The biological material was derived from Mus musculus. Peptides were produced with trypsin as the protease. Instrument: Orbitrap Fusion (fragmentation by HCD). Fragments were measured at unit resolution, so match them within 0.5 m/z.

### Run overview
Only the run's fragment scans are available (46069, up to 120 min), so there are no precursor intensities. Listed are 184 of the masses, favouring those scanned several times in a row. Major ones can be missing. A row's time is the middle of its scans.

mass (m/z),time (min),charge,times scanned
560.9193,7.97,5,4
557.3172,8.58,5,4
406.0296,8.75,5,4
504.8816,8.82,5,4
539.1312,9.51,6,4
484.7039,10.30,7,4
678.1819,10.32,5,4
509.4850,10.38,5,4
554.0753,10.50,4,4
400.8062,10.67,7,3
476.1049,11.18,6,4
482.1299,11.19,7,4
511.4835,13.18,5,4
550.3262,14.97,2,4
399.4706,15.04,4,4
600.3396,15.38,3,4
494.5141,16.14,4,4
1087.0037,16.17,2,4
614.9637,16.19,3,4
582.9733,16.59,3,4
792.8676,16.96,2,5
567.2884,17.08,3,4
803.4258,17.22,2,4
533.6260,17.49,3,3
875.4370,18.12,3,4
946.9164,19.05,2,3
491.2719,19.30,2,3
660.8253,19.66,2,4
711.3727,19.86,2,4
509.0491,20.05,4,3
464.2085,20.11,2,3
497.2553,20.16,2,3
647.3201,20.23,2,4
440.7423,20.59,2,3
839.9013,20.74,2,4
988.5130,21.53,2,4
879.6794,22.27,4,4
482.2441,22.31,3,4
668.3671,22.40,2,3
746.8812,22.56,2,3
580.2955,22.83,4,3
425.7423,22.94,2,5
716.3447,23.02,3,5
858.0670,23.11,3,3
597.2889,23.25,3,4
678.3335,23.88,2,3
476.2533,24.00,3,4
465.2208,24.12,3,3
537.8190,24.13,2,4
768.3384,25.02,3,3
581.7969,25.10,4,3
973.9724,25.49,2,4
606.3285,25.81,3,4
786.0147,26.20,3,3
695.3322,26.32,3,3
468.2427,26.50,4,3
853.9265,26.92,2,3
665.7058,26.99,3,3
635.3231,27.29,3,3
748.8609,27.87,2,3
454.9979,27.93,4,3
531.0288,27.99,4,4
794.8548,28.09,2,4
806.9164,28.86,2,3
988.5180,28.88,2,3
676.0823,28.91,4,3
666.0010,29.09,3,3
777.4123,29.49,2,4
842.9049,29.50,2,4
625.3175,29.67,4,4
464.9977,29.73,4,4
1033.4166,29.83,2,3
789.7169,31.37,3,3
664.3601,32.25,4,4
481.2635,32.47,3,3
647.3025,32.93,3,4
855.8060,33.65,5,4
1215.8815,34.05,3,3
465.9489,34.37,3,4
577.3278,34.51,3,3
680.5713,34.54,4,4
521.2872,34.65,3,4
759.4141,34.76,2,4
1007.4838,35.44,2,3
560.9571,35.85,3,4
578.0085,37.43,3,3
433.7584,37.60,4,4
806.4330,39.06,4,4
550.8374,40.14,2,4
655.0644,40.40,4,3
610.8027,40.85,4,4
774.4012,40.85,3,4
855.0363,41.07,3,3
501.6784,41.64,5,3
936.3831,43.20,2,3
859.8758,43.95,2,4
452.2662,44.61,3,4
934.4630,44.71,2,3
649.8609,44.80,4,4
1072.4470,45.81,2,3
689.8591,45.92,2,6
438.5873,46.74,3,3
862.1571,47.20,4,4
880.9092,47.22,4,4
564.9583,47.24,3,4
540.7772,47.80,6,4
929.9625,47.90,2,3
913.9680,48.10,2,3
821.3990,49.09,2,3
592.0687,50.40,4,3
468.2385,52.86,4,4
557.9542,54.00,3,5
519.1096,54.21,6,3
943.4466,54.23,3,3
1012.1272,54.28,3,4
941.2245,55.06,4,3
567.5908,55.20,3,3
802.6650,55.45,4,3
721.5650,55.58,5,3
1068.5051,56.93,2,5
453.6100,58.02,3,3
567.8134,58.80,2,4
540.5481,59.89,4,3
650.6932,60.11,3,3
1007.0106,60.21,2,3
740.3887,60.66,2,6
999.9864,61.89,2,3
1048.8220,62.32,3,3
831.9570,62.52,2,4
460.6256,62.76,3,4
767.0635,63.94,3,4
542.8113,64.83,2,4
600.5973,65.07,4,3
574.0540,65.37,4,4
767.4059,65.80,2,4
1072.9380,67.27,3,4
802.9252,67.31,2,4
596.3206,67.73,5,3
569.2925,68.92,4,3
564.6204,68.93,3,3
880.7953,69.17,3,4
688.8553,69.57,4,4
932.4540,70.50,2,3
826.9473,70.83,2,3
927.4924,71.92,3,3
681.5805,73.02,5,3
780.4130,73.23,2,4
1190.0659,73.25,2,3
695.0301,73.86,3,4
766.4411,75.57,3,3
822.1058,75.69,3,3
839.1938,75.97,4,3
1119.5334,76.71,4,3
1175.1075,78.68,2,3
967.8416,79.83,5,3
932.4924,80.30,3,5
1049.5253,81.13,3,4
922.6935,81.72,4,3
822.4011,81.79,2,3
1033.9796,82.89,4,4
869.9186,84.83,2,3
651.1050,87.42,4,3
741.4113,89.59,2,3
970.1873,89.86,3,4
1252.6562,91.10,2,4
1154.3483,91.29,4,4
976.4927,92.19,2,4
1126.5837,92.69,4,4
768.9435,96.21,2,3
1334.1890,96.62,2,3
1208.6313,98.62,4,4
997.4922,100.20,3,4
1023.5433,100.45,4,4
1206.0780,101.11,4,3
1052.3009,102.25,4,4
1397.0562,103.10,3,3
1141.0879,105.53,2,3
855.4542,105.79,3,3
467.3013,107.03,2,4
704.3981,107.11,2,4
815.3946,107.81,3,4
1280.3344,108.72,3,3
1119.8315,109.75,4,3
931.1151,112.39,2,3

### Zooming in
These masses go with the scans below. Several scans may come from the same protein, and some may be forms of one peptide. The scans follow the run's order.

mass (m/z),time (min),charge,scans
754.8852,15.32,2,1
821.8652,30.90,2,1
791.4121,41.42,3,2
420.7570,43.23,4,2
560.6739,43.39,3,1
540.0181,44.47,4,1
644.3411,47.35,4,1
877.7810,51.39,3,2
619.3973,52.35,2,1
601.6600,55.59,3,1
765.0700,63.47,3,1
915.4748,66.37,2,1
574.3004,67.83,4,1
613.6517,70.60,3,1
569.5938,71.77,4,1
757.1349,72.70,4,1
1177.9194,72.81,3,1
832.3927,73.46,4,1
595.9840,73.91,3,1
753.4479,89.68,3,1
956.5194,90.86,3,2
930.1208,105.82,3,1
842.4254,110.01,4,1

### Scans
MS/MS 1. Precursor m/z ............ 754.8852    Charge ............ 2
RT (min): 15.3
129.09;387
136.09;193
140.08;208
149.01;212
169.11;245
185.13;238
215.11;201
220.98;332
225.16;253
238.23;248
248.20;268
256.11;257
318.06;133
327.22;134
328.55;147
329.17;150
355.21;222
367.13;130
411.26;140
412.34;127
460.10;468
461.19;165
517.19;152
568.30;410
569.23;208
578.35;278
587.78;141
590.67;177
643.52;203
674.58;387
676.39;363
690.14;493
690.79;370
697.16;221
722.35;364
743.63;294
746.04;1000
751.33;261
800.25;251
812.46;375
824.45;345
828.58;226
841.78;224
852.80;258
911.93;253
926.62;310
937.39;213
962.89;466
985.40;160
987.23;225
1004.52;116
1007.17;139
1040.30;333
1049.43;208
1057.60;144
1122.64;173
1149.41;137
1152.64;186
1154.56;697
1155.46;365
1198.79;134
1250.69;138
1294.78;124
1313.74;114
Ion assignments: [(129.09, "y(1)-H2O+"), (169.11, "a(2)+"), (248.20, "y(2)+"), (256.11, "a(3)+"), (327.22, "a(4)+"), (355.21, "b(4)+"), (460.10, "y(4)+"), (461.19, "y(4)+ 13C"), (743.63, "y(7)+"), (746.04, "precursor-H2O++"), (1049.43, "b(11)+"), (1057.60, "y(10)+"), (1154.56, "y(11)+"), (1155.46, "y(11)+ 13C")]
First choice: VPSAPGQESPVPDTK (90%)
Protein: Microtubule-associated protein 1A (Map1a, Q9QYR6)

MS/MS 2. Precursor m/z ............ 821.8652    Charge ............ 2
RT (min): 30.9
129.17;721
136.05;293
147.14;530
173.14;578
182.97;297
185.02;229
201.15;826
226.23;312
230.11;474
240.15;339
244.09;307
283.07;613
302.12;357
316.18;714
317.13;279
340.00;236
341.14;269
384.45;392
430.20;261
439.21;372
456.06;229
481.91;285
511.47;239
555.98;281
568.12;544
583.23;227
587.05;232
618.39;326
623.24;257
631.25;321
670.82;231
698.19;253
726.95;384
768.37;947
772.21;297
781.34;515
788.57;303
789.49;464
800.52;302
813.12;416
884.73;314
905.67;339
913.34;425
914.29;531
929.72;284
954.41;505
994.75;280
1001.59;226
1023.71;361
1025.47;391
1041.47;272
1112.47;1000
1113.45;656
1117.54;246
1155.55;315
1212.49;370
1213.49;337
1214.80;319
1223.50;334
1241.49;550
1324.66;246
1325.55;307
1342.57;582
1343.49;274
Ion assignments: [(129.17, "y(1)-H2O+"), (136.05, "imm Y"), (147.14, "y(1)+"), (173.14, "b(2)+"), (283.07, "b(3)-H2O+"), (439.21, "y(3)+"), (568.12, "y(4)+"), (618.39, "b(6)+"), (768.37, "y(6)+"), (813.12, "precursor-H2O++"), (954.41, "y(7)+"), (1025.47, "y(8)+"), (1112.47, "y(9)+"), (1113.45, "y(9)+ 13C"), (1241.49, "y(10)+"), (1324.66, "y(11)-H2O+"), (1342.57, "y(11)+"), (1343.49, "y(11)+ 13C")]
First choice: ATQTESAWAEEYEK (99%)
Protein: Protein FAM117B (Fam117b, Q3U3E2)

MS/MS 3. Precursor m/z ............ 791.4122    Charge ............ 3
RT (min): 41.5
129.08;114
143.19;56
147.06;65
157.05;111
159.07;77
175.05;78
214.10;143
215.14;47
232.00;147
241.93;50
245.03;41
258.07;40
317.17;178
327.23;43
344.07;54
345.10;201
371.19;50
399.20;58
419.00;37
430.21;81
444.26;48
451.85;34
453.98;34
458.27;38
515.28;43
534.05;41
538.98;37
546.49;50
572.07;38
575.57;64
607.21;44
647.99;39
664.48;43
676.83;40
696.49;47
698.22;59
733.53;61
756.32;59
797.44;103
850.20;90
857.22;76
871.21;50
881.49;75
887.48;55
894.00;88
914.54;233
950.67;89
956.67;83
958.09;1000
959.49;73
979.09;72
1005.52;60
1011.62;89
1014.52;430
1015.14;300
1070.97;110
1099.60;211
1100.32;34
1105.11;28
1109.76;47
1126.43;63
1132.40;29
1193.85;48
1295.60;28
Ion assignments: [(129.08, "y(1)-H2O+"), (157.05, "b(2)-H2O+"), (175.05, "b(2)+"), (214.10, "b(3)-H2O+"), (232.00, "b(3)+"), (317.17, "a(4)+"), (345.10, "b(4)+"), (430.21, "a(5)+"), (458.27, "b(5)+"), (515.28, "y(4)-NH3+"), (756.32, "y(6)-H2O+"), (850.20, "y(14)++"), (914.54, "y(15)++"), (958.09, "y(16)++"), (1014.52, "y(17)++"), (1070.97, "y(18)++"), (1099.60, "y(19)++")]
First choice: SSGLISELPSEEGRRLEHFTK (90%)
Protein: F-actin-uncapping protein LRRC16A (Carmil1, Q6EDY6)

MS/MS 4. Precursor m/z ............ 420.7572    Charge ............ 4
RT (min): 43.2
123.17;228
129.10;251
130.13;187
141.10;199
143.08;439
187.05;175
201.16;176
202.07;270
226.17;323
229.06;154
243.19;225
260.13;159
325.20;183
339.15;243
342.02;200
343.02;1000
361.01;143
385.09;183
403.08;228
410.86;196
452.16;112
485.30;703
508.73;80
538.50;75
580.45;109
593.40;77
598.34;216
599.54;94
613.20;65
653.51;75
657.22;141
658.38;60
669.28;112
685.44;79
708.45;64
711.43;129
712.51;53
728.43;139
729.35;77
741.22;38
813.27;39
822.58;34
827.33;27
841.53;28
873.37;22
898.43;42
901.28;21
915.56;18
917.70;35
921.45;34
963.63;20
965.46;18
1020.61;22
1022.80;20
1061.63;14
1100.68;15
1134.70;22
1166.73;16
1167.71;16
Ion assignments: [(129.10, "y(1)-H2O+"), (187.05, "b(2)+"), (243.19, "y(4)++ or y(2)-NH3+"), (260.13, "y(2)+"), (485.30, "y(4)+"), (580.45, "y(5)-H2O+"), (598.34, "y(5)+"), (599.54, "y(5)+ 13C"), (613.20, "b(6)+"), (711.43, "y(6)+"), (712.51, "y(6)+ 13C"), (728.43, "b(7)+"), (729.35, "b(7)+ 13C"), (822.58, "y(7)-NH3+"), (841.53, "b(8)+"), (1166.73, "y(10)+")]
First choice: ADQKAVDLQILPKIK (99%)
Protein: Large ribosomal subunit protein eL6 (Rpl6, P47911)

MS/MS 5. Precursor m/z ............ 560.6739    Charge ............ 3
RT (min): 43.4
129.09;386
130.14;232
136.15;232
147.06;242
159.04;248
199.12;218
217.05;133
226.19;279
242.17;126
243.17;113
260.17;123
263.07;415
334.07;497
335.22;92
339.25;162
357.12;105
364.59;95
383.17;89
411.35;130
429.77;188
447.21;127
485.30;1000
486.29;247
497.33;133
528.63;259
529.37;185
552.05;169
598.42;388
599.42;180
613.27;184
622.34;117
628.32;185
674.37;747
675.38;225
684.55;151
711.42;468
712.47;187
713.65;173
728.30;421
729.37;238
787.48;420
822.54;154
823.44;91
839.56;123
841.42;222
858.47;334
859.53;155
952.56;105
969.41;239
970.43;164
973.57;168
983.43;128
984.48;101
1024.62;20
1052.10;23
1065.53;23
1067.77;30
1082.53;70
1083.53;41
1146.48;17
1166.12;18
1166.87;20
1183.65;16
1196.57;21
Same neutral mass as scan 4, at another charge and at about the same time. Shared peaks include scan 4's b(6)+, b(7)+, b(8)+, y(2)+, y(4)+, y(5)+, y(6)+ and y(10)+.
Ion assignments: [(129.09, "y(1)-H2O+"), (147.06, "y(1)+"), (159.04, "a(2)+"), (242.17, "y(2)-H2O+"), (260.17, "y(2)+"), (364.59, "b(7)++"), (485.30, "y(4)+"), (486.29, "y(4)+ 13C"), (598.42, "y(5)+"), (599.42, "y(5)+ 13C"), (613.27, "b(6)+"), (674.37, "y(12)-H2O++"), (711.42, "y(6)+"), (712.47, "y(6)+ 13C"), (728.30, "b(7)+"), (729.37, "b(7)+ 13C"), (822.54, "y(7)-NH3+"), (823.44, "y(7)-NH3+ 13C"), (839.56, "y(7)+"), (841.42, "b(8)+"), (952.56, "y(8)+"), (969.41, "b(9)+"), (970.43, "b(9)+ 13C"), (1065.53, "b(10)-NH3+"), (1067.77, "y(9)+"), (1082.53, "b(10)+"), (1083.53, "b(10)+ 13C"), (1166.87, "y(10)+")]
First choice: ADQKAVDLQILPKIK (99%)
Protein: Large ribosomal subunit protein eL6 (Rpl6, P47911)

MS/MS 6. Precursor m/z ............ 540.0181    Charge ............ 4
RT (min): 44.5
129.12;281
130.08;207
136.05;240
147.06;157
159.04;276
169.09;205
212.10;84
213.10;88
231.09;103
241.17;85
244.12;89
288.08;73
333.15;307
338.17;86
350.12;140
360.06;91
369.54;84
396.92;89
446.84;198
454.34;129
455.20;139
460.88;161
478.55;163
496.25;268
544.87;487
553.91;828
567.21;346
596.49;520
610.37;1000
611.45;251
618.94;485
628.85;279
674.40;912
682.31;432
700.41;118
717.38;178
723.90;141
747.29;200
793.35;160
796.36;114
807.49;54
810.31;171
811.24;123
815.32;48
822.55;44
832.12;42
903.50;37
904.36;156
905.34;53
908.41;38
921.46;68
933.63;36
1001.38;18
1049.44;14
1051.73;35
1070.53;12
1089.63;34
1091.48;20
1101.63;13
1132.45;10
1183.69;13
Ion assignments: [(129.12, "y(1)-H2O+"), (136.05, "imm Y"), (147.06, "y(1)+"), (159.04, "imm W"), (333.15, "y(2)+"), (350.12, "b(2)+"), (369.54, "b(8)+++"), (446.84, "b(6)++"), (496.25, "y(3)+"), (544.87, "b(8)-H2O++"), (553.91, "b(8)++"), (567.21, "y(4)+"), (610.37, "b(9)++"), (674.40, "b(10)++"), (682.31, "y(5)+"), (793.35, "y(6)-NH3+"), (796.36, "b(12)++"), (810.31, "y(6)+"), (822.55, "b(13)-H2O++"), (921.46, "y(7)-NH3+")]
First choice: YWRDRDITLQQDAYWK (99%)
Protein: Microtubule-associated protein 1A (Map1a, Q9QYR6)

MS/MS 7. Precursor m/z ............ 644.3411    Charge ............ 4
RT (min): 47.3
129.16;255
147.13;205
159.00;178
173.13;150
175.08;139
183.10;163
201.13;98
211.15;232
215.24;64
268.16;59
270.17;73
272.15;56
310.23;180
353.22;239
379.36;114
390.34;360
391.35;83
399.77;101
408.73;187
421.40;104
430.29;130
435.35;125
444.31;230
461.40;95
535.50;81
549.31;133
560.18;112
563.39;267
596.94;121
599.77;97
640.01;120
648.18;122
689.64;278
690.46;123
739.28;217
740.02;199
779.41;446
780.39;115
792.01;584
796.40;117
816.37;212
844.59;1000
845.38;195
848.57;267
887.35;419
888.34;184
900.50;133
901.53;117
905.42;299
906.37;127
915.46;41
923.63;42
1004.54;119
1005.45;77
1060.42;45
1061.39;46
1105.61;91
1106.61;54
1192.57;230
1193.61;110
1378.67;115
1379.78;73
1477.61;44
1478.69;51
Ion assignments: [(129.16, "y(1)-H2O+"), (147.13, "y(1)+"), (175.08, "b(2)+"), (272.15, "b(3)-H2O+"), (408.73, "b(7)++"), (444.31, "y(4)-NH3+ or b(8)++"), (461.40, "y(4)+"), (549.31, "b(10)++"), (560.18, "b(5)+"), (563.39, "y(16)+++"), (596.94, "y(11)++"), (640.01, "precursor-H2O++++"), (739.28, "y(14)++"), (796.40, "y(15)++"), (816.37, "b(7)+"), (844.59, "y(16)++"), (887.35, "b(8)+"), (888.34, "b(8)+ 13C"), (905.42, "y(8)+"), (906.37, "y(8)+ 13C"), (1004.54, "y(9)+"), (1005.45, "y(9)+ 13C"), (1105.61, "y(10)+"), (1106.61, "y(10)+ 13C"), (1192.57, "y(11)+"), (1193.61, "y(11)+ 13C"), (1378.67, "y(13)+"), (1379.78, "y(13)+ 13C")]
First choice: SSDNRQQAPLVSVSTVSEEVSKVK (99%)
Protein: Brefeldin A-inhibited guanine nucleotide-exchange protein 1 (Arfgef1, G3X9K3)

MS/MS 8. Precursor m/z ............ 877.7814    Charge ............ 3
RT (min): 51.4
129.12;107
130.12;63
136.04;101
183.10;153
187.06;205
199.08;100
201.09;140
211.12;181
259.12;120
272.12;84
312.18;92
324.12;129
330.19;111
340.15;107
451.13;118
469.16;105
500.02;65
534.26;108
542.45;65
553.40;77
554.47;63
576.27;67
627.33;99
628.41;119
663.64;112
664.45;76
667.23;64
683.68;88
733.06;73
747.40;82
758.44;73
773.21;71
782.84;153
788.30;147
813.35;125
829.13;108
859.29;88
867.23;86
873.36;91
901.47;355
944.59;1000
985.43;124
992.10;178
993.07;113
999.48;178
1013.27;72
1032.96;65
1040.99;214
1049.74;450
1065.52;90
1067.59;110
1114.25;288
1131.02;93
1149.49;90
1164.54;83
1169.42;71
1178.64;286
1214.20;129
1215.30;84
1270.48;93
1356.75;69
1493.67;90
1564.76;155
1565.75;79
Ion assignments: [(187.06, "b(2)+"), (201.09, "b(4)++"), (451.13, "b(9)++"), (500.02, "b(10)++"), (534.26, "y(5)+"), (747.40, "b(15)++"), (782.84, "b(16)++"), (788.30, "b(8)+"), (873.36, "y(8)+"), (901.47, "b(9)+"), (944.59, "b(19)++"), (1040.99, "b(21)-NH3++ or b(21)-H2O++"), (1049.74, "b(21)++"), (1067.59, "y(10)+ or b(11)-H2O+"), (1114.25, "b(22)++"), (1169.42, "b(23)-H2O++"), (1178.64, "b(23)++"), (1214.20, "b(24)++ or y(24)-H2O++"), (1356.75, "b(14)+"), (1493.67, "b(15)+"), (1564.76, "b(16)+"), (1565.75, "b(16)+ 13C")]
First choice: VSRGTSTVLPSASLHAPPEPIEEAEG (99%)
Protein: Protein FAM117B (Fam117b, Q3U3E2)

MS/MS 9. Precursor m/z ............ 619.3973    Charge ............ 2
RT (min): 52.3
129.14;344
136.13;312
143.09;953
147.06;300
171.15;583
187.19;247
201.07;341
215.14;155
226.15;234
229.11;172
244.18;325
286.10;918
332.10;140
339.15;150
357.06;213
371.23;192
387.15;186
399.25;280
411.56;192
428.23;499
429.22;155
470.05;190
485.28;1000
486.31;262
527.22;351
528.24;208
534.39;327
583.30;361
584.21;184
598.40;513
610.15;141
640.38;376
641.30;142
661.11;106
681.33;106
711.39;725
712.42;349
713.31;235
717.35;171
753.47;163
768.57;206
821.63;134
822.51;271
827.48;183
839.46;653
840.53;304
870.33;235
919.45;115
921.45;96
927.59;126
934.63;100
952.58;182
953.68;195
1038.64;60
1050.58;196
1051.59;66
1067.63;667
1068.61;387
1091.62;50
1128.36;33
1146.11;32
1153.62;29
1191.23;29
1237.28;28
Relative to scan 4, this peptide measures about 442.22 Da lighter. The peaks in common include scan 4's y(4)+, y(5)+ and y(6)+. Moved by the same mass: that scan's b(6)+ to 171.15 (b(2)+ here), b(7)+ to 286.10 (b(3)+ here), b(8)+ to 399.25 (b(4)+ here).
Ion assignments: [(129.14, "y(1)-H2O+"), (143.09, "a(2)+"), (147.06, "y(1)+"), (171.15, "b(2)+"), (286.10, "b(3)+"), (371.23, "a(4)+ or y(3)-NH3+"), (399.25, "b(4)+"), (485.28, "y(4)+"), (486.31, "y(4)+ 13C"), (527.22, "b(5)+"), (534.39, "y(9)++"), (598.40, "y(5)+"), (640.38, "b(6)+"), (641.30, "b(6)+ 13C"), (711.39, "y(6)+"), (712.42, "y(6)+ 13C"), (753.47, "b(7)+"), (822.51, "y(7)-NH3+ or a(8)+"), (839.46, "y(7)+"), (840.53, "y(7)+ 13C"), (934.63, "y(8)-H2O+"), (952.58, "y(8)+"), (1050.58, "y(9)-NH3+"), (1051.59, "y(9)-NH3+ 13C"), (1067.63, "y(9)+"), (1068.61, "y(9)+ 13C"), (1091.62, "b(10)+")]
First choice: AVDLQILPKIK (99%)
Protein: Large ribosomal subunit protein eL6 (Rpl6, P47911)

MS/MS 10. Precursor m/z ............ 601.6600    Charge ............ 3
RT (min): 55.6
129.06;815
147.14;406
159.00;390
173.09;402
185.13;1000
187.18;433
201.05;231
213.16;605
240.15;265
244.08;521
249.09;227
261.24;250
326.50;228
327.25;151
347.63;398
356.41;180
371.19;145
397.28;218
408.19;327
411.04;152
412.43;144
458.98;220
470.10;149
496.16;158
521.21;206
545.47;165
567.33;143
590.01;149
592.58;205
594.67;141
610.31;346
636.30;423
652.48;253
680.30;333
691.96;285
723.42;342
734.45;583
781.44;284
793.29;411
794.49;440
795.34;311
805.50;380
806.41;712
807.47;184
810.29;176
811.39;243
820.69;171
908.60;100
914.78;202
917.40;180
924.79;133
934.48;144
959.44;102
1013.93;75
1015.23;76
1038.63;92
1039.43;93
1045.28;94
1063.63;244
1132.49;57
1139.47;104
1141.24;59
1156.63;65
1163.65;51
Ion assignments: [(129.06, "y(1)-H2O+"), (147.14, "y(1)+"), (240.15, "b(2)-NH3+"), (244.08, "y(2)-NH3+"), (261.24, "y(2)+ or y(4)++"), (371.19, "b(6)++"), (408.19, "y(3)+"), (496.16, "b(4)-H2O+"), (521.21, "y(4)+"), (610.31, "b(5)-NH3+"), (636.30, "y(5)+"), (723.42, "b(6)-NH3+"), (806.41, "y(7)+"), (807.47, "y(7)+ 13C"), (917.40, "y(8)-NH3+"), (934.48, "y(8)+"), (1063.63, "y(9)+")]
First choice: QQKEIIEQGIDLFNK (99%)
Protein: Brefeldin A-inhibited guanine nucleotide-exchange protein 1 (Arfgef1, G3X9K3)

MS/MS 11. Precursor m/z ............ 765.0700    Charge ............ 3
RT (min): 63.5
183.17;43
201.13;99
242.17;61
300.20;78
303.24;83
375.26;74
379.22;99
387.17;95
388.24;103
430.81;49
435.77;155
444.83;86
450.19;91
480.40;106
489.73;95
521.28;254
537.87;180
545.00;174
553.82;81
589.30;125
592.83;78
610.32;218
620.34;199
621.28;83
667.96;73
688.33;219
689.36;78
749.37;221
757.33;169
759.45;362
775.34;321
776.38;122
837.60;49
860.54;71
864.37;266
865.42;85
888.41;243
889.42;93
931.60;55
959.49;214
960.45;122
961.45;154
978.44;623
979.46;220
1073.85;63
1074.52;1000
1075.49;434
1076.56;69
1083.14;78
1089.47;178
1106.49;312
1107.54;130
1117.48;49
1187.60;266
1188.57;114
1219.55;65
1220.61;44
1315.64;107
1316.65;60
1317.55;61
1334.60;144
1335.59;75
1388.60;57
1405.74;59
Ion assignments: [(303.24, "y(2)+"), (375.26, "y(6)++"), (388.24, "b(7)++"), (444.83, "b(8)++"), (450.19, "y(3)+"), (480.40, "b(9)++"), (489.73, "y(8)++"), (521.28, "y(4)+"), (537.87, "b(10)++"), (553.82, "y(9)++"), (589.30, "b(5)+"), (610.32, "y(10)++"), (620.34, "y(5)+"), (621.28, "y(5)+ 13C"), (667.96, "y(11)++"), (688.33, "b(6)+"), (689.36, "b(6)+ 13C"), (749.37, "y(6)+"), (757.33, "b(7)-H2O+"), (775.34, "b(7)+"), (776.38, "b(7)+ 13C"), (837.60, "b(15)++"), (860.54, "a(8)+"), (864.37, "y(7)+"), (865.42, "y(7)+ 13C"), (888.41, "b(8)+"), (889.42, "b(8)+ 13C"), (959.49, "b(9)+"), (961.45, "y(8)-NH3+"), (978.44, "y(8)+"), (979.46, "y(8)+ 13C"), (1073.85, "b(19)++"), (1074.52, "b(10)+"), (1075.49, "b(10)+ 13C"), (1089.47, "y(9)-NH3+"), (1106.49, "y(9)+"), (1107.54, "y(9)+ 13C"), (1187.60, "b(11)+"), (1188.57, "b(11)+ 13C"), (1219.55, "y(10)+"), (1220.61, "y(10)+ 13C"), (1315.64, "b(12)+"), (1317.55, "y(11)-NH3+"), (1334.60, "y(11)+"), (1335.59, "y(11)+ 13C"), (1388.60, "y(12)-NH3+"), (1405.74, "y(12)+")]
First choice: GRVFEVSLADLQNDEVAFRK (99%)
Protein: Small ribosomal subunit protein eS1 (Rps3a, P97351)

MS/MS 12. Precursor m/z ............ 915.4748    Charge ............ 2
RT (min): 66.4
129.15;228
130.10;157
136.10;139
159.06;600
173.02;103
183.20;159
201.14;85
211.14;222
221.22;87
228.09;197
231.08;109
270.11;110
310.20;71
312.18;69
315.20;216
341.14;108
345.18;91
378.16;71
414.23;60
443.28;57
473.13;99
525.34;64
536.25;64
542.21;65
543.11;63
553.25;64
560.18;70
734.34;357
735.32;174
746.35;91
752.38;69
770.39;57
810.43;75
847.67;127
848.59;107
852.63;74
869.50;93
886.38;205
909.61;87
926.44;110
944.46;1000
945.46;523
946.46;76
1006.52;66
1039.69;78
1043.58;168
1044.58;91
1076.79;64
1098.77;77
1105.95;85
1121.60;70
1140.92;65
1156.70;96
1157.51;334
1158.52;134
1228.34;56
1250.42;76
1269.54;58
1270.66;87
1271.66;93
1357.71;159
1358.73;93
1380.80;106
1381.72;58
Ion assignments: [(129.15, "y(1)-H2O+"), (345.18, "b(3)+"), (378.16, "y(4)+"), (473.13, "b(4)+"), (536.25, "y(6)+"), (542.21, "b(5)-H2O+"), (560.18, "b(5)+"), (734.34, "y(8)+"), (735.32, "y(8)+ 13C"), (770.39, "b(7)-NH3+"), (869.50, "b(8)-NH3+"), (886.38, "b(8)+"), (926.44, "y(10)-H2O+"), (944.46, "y(10)+"), (945.46, "y(10)+ 13C"), (1043.58, "y(11)+"), (1044.58, "y(11)+ 13C"), (1157.51, "y(12)+"), (1158.52, "y(12)+ 13C"), (1270.66, "y(13)+"), (1357.71, "y(14)+"), (1358.73, "y(14)+ 13C"), (1381.72, "b(13)+")]
First choice: SAWQSLNVPLPTSASGSK (99%)
Protein: Double zinc ribbon and ankyrin repeat-containing protein 1 (Dzank1, Q8C008)

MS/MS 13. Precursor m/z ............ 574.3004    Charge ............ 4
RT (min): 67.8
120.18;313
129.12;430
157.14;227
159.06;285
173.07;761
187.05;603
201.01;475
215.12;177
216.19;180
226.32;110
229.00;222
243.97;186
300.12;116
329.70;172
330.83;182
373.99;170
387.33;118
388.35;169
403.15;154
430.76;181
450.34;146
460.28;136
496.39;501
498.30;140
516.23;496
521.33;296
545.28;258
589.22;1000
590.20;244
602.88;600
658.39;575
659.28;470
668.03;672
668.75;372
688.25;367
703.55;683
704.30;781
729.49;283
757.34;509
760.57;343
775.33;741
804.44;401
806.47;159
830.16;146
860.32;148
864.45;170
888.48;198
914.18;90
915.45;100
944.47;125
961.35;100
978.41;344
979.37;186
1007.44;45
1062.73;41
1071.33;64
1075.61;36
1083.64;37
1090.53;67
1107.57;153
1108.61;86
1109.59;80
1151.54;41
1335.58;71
Compared with scan 11, this peptide measures about 0.98 Da heavier. The peaks in common include scan 11's b(6)+, b(7)+, b(7)++, b(8)+, y(3)+, y(4)+, y(7)+ and y(11)++.
Ion assignments: [(120.18, "imm F"), (129.12, "y(1)-H2O+"), (157.14, "b(3)++"), (388.35, "b(7)++"), (450.34, "y(3)+"), (460.28, "b(4)+"), (521.33, "y(4)+"), (589.22, "b(5)+"), (590.20, "b(5)+ 13C"), (658.39, "b(12)++"), (668.03, "y(11)++"), (688.25, "b(6)+"), (704.30, "y(12)++"), (757.34, "b(7)-H2O+"), (760.57, "y(13)++"), (775.33, "b(7)+"), (864.45, "y(7)+"), (888.48, "b(8)+"), (961.35, "y(8)-H2O+"), (1090.53, "y(9)-NH3+"), (1107.57, "y(9)+"), (1108.61, "y(9)+ 13C"), (1335.58, "y(11)+")]
First choice: GRVFEVSLADLQN[Deamidated]DEVAFRK (65%); or GRVFEVSLADLQ[Deamidated]NDEVAFRK (35%)
Protein: Small ribosomal subunit protein eS1 (Rps3a, P97351)

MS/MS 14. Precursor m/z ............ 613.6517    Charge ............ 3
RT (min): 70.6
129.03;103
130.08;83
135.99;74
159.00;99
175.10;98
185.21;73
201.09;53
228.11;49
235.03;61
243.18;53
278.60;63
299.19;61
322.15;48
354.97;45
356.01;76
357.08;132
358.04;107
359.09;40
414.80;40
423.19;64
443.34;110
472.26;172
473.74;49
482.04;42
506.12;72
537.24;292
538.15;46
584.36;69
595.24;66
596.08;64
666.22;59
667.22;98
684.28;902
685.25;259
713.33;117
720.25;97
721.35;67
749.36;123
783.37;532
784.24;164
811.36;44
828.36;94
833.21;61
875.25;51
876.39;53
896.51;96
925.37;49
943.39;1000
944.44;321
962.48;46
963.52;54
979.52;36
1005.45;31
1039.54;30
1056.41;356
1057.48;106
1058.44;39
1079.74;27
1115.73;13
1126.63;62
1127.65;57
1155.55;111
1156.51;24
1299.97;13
Ion assignments: [(175.10, "y(1)+"), (201.09, "b(2)+"), (322.15, "y(2)+"), (357.08, "b(3)+ or b(6)++"), (414.80, "b(7)++"), (423.19, "y(3)+"), (472.26, "b(8)++"), (506.12, "y(8)++"), (537.24, "y(4)+"), (538.15, "y(4)+ 13C"), (584.36, "b(5)+"), (666.22, "y(5)-H2O+"), (667.22, "y(5)-NH3+"), (684.28, "y(5)+"), (685.25, "y(5)+ 13C"), (713.33, "b(6)+"), (783.37, "y(6)+"), (784.24, "y(6)+ 13C"), (828.36, "b(7)+"), (876.39, "y(14)++"), (896.51, "y(7)+"), (925.37, "b(8)-H2O+"), (943.39, "b(8)+"), (944.44, "b(8)+ 13C"), (1056.41, "b(9)+"), (1057.48, "b(9)+ 13C"), (1126.63, "y(9)+"), (1155.55, "b(10)+"), (1156.51, "b(10)+ 13C")]
First choice: SIRNLEDDIVFNTFR (99%)
Protein: Pro-MCH (Pmch, P56942)

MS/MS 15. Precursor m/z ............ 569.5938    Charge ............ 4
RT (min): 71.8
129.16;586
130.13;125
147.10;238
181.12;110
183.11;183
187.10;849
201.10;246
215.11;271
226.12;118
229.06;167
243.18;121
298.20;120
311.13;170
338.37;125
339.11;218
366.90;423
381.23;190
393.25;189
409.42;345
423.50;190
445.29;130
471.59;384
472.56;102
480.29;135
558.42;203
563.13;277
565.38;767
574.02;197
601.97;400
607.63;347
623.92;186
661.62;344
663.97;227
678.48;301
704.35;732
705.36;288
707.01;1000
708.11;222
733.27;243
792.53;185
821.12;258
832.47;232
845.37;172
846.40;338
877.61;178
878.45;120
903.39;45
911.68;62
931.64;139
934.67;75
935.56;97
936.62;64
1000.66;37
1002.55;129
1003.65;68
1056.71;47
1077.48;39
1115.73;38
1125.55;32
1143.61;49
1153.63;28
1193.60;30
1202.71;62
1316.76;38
Ion assignments: [(129.16, "y(1)-H2O+"), (147.10, "y(1)+"), (215.11, "a(2)+"), (226.12, "b(2)-NH3+"), (243.18, "b(2)+ or y(2)-NH3+"), (339.11, "b(3)-NH3+"), (471.59, "y(13)+++"), (558.42, "y(10)++"), (565.38, "precursor-H2O++++"), (574.02, "y(16)+++"), (601.97, "y(11)++"), (607.63, "y(5)+ or y(17)+++"), (663.97, "b(13)-H2O++"), (678.48, "y(19)+++"), (704.35, "y(6)+"), (705.36, "y(6)+ 13C"), (707.01, "y(13)++"), (733.27, "b(7)-NH3+"), (832.47, "y(7)+"), (845.37, "b(8)-H2O+"), (846.40, "b(8)-NH3+"), (931.64, "y(8)+"), (1002.55, "y(9)+"), (1003.65, "y(9)+ 13C"), (1115.73, "y(10)+"), (1143.61, "b(11)-NH3+"), (1202.71, "y(11)+")]
First choice: QNLVTHGLPLSLAVKPYLALK (99%)
Protein: Pro-MCH (Pmch, P56942)

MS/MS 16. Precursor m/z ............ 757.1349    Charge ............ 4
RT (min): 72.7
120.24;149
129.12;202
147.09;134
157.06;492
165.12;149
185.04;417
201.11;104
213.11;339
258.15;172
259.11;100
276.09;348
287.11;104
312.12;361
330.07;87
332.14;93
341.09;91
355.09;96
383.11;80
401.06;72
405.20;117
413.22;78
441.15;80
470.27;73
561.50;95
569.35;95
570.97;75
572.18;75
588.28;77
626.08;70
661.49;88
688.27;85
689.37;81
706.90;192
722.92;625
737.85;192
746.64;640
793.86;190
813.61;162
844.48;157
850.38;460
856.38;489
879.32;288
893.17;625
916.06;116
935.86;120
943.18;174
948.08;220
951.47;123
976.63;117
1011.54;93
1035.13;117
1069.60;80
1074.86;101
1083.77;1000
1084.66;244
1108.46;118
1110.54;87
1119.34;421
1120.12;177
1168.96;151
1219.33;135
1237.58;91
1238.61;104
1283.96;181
Ion assignments: [(120.24, "imm F"), (129.12, "y(1)-H2O+"), (147.09, "y(1)+"), (157.06, "a(2)+"), (185.04, "b(2)+"), (258.15, "y(2)-H2O+"), (276.09, "y(2)+"), (332.14, "b(3)+"), (688.27, "y(6)+"), (722.92, "y(19)+++"), (746.64, "y(20)+++"), (856.38, "y(23)+++"), (943.18, "y(16)++"), (948.08, "y(25)+++"), (1011.54, "b(10)-NH3+"), (1035.13, "y(18)++"), (1083.77, "y(19)++"), (1108.46, "y(10)+"), (1119.34, "y(20)++"), (1168.96, "y(21)++"), (1219.33, "y(22)++"), (1237.58, "y(11)+"), (1283.96, "y(23)++")]
First choice: ALFQETVAPAIEKDFKEGTFDANNLEK (99%)
Protein: Large ribosomal subunit protein mL41 (Mrpl41, Q9CQN7)

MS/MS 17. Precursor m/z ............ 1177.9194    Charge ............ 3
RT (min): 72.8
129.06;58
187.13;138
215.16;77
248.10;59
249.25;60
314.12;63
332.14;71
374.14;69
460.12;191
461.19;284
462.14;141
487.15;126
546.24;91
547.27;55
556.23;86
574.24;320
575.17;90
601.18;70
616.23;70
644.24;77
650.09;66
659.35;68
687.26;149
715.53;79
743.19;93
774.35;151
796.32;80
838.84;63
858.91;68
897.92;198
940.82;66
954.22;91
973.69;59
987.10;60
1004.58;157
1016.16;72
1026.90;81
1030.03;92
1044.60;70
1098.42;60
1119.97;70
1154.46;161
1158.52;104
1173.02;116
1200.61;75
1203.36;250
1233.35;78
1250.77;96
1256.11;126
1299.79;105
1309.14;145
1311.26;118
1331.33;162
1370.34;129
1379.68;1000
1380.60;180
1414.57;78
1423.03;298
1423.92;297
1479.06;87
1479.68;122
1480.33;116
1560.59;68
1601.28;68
Compared with scan 1, this peptide measures about 2022.98 Da heavier. Recurring here: that scan's y(2)+, y(4)+, y(7)+ and y(11)+.
Ion assignments: [(129.06, "y(1)-H2O+"), (248.10, "y(2)+"), (314.12, "b(3)-H2O+"), (332.14, "b(3)+"), (460.12, "y(4)+"), (461.19, "b(4)+"), (546.24, "a(5)+"), (556.23, "b(5)-H2O+"), (574.24, "b(5)+"), (575.17, "b(5)+ 13C"), (659.35, "a(6)+"), (687.26, "b(6)+"), (743.19, "y(7)+"), (774.35, "b(7)+"), (897.92, "y(17)++"), (987.10, "y(29)+++"), (1154.46, "y(11)+"), (1203.36, "y(23)++"), (1331.33, "y(26)++"), (1379.68, "y(27)++"), (1423.03, "y(28)++"), (1479.68, "y(29)++"), (1601.28, "y(31)++")]
First choice: SPFEIISPPASPPEMTGQ[Deamidated]RVPSAPGQESPVPDTK (65%)
Protein: Microtubule-associated protein 1A (Map1a, Q9QYR6), if the peptide is right

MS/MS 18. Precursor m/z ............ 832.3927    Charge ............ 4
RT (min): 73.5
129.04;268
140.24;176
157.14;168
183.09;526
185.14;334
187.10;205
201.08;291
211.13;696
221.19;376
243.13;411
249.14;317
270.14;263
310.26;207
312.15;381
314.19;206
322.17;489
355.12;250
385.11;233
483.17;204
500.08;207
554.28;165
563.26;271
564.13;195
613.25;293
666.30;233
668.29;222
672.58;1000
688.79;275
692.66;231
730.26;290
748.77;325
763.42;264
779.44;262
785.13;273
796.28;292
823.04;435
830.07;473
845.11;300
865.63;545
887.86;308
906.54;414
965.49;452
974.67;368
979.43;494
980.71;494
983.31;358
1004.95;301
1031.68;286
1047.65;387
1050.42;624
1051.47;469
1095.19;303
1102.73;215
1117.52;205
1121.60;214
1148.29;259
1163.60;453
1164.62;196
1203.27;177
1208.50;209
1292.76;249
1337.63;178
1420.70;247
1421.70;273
Ion assignments: [(157.14, "a(2)+ or y(1)-H2O+"), (185.14, "b(2)+"), (270.14, "b(6)++"), (312.15, "y(4)++"), (314.19, "b(3)+"), (322.17, "y(2)+"), (385.11, "b(4)+"), (672.58, "y(11)++"), (830.07, "y(14)++"), (865.63, "y(15)++"), (965.49, "y(17)++"), (1047.65, "y(28)+++"), (1117.52, "y(9)+")]
First choice: SPEAPGRLEEEAEEAAAEDPEIGPRAWDFR as its M+2 isotope (99%)
Protein: Arf-GAP with GTPase, ANK repeat and PH domain-containing protein 1 (Agap1, E9Q3K3)

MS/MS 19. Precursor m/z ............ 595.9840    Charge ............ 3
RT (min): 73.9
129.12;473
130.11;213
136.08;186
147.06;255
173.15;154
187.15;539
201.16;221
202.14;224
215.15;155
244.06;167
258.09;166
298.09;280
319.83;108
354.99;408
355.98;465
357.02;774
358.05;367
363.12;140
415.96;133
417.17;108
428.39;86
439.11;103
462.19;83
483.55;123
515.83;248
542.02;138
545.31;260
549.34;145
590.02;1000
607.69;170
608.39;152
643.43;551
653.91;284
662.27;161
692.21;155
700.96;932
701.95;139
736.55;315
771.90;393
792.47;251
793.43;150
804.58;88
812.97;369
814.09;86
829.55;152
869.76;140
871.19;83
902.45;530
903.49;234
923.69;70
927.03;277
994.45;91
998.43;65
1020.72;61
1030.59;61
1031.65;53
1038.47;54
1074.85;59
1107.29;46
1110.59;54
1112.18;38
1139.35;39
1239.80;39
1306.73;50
Ion assignments: [(129.12, "y(1)-H2O+"), (147.06, "y(1)+"), (244.06, "b(2)+"), (258.09, "y(2)-H2O+"), (298.09, "b(3)-NH3+"), (363.12, "y(3)+"), (515.83, "y(9)++"), (549.34, "y(5)+"), (590.02, "precursor-H2O+++"), (607.69, "y(11)++"), (643.43, "y(12)++ or b(7)+"), (662.27, "y(6)+"), (700.96, "y(13)++"), (736.55, "y(14)++"), (771.90, "y(15)++"), (829.55, "y(16)++"), (1030.59, "y(9)+")]
First choice: QDAADAALRVLIGESEK (99%)
Protein: Double-stranded RNA-specific adenosine deaminase (Adar, Q99MU3)

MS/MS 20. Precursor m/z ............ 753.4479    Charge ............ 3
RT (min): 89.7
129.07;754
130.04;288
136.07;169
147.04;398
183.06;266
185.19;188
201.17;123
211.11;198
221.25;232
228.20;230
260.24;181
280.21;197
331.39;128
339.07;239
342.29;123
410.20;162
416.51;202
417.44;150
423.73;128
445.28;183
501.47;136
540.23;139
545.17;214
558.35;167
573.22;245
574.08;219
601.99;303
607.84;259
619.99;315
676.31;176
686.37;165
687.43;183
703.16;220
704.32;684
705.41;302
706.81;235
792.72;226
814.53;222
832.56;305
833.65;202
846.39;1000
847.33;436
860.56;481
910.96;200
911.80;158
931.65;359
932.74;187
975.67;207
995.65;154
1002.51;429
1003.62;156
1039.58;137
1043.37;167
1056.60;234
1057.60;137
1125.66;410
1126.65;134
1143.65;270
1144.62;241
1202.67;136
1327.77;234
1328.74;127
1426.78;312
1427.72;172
Against scan 15, this peptide measures about 17.02 Da lighter. Recurring here: scan 15's y(6)+, y(7)+, y(8)+, y(9)+, y(10)++, y(11)+, y(11)++ and y(13)++.
Ion assignments: [(129.07, "y(1)-H2O+"), (136.07, "imm Y"), (147.04, "y(1)+"), (260.24, "y(2)+"), (331.39, "y(3)+"), (339.07, "b(3)+"), (410.20, "a(4)+"), (423.73, "b(8)++"), (558.35, "y(10)++"), (601.99, "y(11)++"), (607.84, "y(17)+++"), (619.99, "b(12)-H2O++"), (676.31, "b(6)+"), (686.37, "y(6)-H2O+"), (687.43, "y(6)-NH3+"), (704.32, "y(6)+"), (705.41, "y(6)+ 13C"), (706.81, "y(13)++"), (814.53, "y(7)-H2O+"), (832.56, "y(7)+"), (833.65, "y(7)+ 13C"), (846.39, "b(8)+"), (847.33, "b(8)+ 13C"), (860.56, "y(16)++"), (910.96, "y(17)++"), (931.65, "y(8)+"), (932.74, "y(8)+ 13C"), (1002.51, "y(9)+"), (1003.62, "y(9)+ 13C"), (1056.60, "b(10)+ or b(20)++"), (1143.65, "b(11)+"), (1144.62, "b(11)+ 13C"), (1202.67, "y(11)+"), (1327.77, "b(13)+"), (1328.74, "b(13)+ 13C"), (1426.78, "b(14)+"), (1427.72, "b(14)+ 13C")]
First choice: [Gln->pyro-Glu]-QNLVTHGLPLSLAVKPYLALK (99%)
Protein: Pro-MCH (Pmch, P56942)

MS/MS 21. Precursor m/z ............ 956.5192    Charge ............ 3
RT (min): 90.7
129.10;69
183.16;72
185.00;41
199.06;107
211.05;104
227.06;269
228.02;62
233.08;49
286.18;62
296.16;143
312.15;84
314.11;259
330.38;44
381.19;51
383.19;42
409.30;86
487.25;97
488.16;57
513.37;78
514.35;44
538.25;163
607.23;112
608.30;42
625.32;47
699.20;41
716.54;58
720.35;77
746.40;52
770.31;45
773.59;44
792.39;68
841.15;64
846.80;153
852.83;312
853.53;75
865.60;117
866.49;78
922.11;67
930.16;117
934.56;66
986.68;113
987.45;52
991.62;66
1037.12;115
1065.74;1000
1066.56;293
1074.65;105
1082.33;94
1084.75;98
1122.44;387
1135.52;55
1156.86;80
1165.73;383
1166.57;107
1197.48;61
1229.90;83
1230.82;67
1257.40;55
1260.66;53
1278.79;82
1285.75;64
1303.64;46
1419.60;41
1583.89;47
Ion assignments: [(129.10, "y(1)-H2O+"), (312.15, "b(3)+"), (409.30, "b(4)+"), (513.37, "y(5)+"), (538.25, "b(5)+"), (607.23, "b(6)-H2O+"), (625.32, "b(6)+"), (720.35, "b(7)-H2O+"), (852.83, "y(24)+++"), (930.16, "y(17)++"), (986.68, "y(18)++"), (991.62, "b(10)-H2O+"), (1037.12, "y(19)++"), (1065.74, "y(20)++"), (1084.75, "y(10)+"), (1122.44, "y(21)++"), (1156.86, "y(22)-H2O++"), (1165.73, "y(22)++"), (1278.79, "y(24)++")]
First choice: [Gln->pyro-Glu]-QLSPESLGTLQFGELSLGKEEKGPLVK (99%)
Protein: Microtubule-associated protein 1A (Map1a, Q9QYR6)

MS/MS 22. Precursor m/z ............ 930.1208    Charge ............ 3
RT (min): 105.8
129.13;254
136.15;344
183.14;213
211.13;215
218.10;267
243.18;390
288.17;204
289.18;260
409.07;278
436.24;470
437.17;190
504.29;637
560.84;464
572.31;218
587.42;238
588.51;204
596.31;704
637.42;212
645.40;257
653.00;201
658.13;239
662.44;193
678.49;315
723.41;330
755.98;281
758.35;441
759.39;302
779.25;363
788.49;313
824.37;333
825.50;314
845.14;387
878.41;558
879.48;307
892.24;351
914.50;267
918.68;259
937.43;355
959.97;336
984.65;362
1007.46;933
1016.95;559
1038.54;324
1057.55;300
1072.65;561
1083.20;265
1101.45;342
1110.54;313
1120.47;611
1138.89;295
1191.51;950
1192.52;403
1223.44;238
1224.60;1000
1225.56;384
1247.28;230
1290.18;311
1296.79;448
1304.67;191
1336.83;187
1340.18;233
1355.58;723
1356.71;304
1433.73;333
Ion assignments: [(129.13, "y(1)-H2O+"), (136.15, "imm Y"), (218.10, "y(2)+"), (289.18, "y(3)+"), (436.24, "y(4)+"), (437.17, "y(4)+ 13C"), (504.29, "b(9)++"), (560.84, "b(10)++"), (587.42, "b(11)-H2O++"), (596.31, "b(11)++"), (653.00, "b(12)++"), (658.13, "b(6)+"), (678.49, "y(13)++"), (723.41, "y(7)+"), (824.37, "y(8)+"), (892.24, "y(25)+++ or b(8)+"), (937.43, "y(9)+"), (1007.46, "b(9)+"), (1120.47, "b(10)+ or b(21)++"), (1191.51, "b(11)+"), (1192.52, "b(11)+ 13C"), (1224.60, "y(12)+"), (1225.56, "y(12)+ 13C"), (1304.67, "b(12)+"), (1355.58, "y(13)+"), (1356.71, "y(13)+ 13C"), (1433.73, "b(13)+")]
First choice: NTRGQTAYDIALEMGDDLTSSLFAAK (99%)
Protein: Double zinc ribbon and ankyrin repeat-containing protein 1 (Dzank1, Q8C008)

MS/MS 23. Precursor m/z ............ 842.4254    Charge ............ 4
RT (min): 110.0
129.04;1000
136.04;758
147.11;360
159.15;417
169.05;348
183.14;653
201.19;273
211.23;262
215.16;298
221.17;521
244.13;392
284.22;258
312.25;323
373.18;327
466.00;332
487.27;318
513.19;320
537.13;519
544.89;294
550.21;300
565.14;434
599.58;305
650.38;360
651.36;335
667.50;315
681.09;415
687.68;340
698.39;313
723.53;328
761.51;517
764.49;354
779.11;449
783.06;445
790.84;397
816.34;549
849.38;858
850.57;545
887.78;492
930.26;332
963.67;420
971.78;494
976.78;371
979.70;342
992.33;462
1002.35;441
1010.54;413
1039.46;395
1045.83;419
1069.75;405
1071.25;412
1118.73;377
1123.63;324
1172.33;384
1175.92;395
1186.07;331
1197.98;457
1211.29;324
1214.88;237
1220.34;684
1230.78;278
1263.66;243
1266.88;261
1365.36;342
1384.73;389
Ion assignments: no assignments
First choice: no reliable match

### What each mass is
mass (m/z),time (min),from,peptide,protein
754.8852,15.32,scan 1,VPSAPGQESPVPDTK,Map1a
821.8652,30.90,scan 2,ATQTESAWAEEYEK,Fam117b
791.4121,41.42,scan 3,SSGLISELPSEEGRRLEHFTK,Carmil1
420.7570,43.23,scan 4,ADQKAVDLQILPKIK,Rpl6
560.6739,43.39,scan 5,ADQKAVDLQILPKIK,Rpl6
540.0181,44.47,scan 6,YWRDRDITLQQDAYWK,Map1a
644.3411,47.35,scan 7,SSDNRQQAPLVSVSTVSEEVSKVK,Arfgef1
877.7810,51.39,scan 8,VSRGTSTVLPSASLHAPPEPIEEAEG,Fam117b
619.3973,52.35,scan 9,AVDLQILPKIK,Rpl6
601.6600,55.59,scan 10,QQKEIIEQGIDLFNK,Arfgef1
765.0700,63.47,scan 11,GRVFEVSLADLQNDEVAFRK,Rps3a
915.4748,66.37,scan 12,SAWQSLNVPLPTSASGSK,Dzank1
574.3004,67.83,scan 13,GRVFEVSLADLQN[Deamidated]DEVAFRK (site uncertain),Rps3a
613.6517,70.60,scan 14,SIRNLEDDIVFNTFR,Pmch
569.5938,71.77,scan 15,QNLVTHGLPLSLAVKPYLALK,Pmch
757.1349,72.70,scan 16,ALFQETVAPAIEKDFKEGTFDANNLEK,Mrpl41
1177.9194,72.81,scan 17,SPFEIISPPASPPEMTGQ[Deamidated]RVPSAPGQESPVPDTK (uncertain),"Map1a, if the peptide is right"
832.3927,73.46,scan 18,SPEAPGRLEEEAEEAAAEDPEIGPRAWDFR as its M+2 isotope,Agap1
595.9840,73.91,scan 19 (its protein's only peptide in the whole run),QDAADAALRVLIGESEK,Adar (rests on one peptide)
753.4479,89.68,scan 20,[Gln->pyro-Glu]-QNLVTHGLPLSLAVKPYLALK,Pmch
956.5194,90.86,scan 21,[Gln->pyro-Glu]-QLSPESLGTLQFGELSLGKEEKGPLVK,Map1a
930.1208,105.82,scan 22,NTRGQTAYDIALEMGDDLTSSLFAAK,Dzank1
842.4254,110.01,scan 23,unassigned,-

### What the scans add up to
- Scans 1, 6 and 21: 3 peptides of Microtubule-associated protein 1A (Map1a, Q9QYR6). These scans cover residues 1203-1229, 1655-1670 and 1781-1795 of its 2776 residues. Scan 17 may belong here too.
- Scans 2 and 8: 2 peptides of Protein FAM117B (Fam117b, Q3U3E2). These scans cover residues 245-258 and 559-584 of its 584 residues.
- Scans 4, 5 and 9: 2 peptides of Large ribosomal subunit protein eL6 (Rpl6, P47911). These scans cover residues 256-270 of its 296 residues.
- Scans 7 and 10: 2 peptides of Brefeldin A-inhibited guanine nucleotide-exchange protein 1 (Arfgef1, G3X9K3). These scans cover residues 694-708 and 1577-1600 of its 1846 residues.
- Scans 12 and 22: 2 peptides of Double zinc ribbon and ankyrin repeat-containing protein 1 (Dzank1, Q8C008). These scans cover residues 437-454 and 733-758 of its 778 residues.
- Scans 14, 15 and 20: 2 peptides of Pro-MCH (Pmch, P56942). These scans cover residues 29-43 and 89-109 of its 165 residues.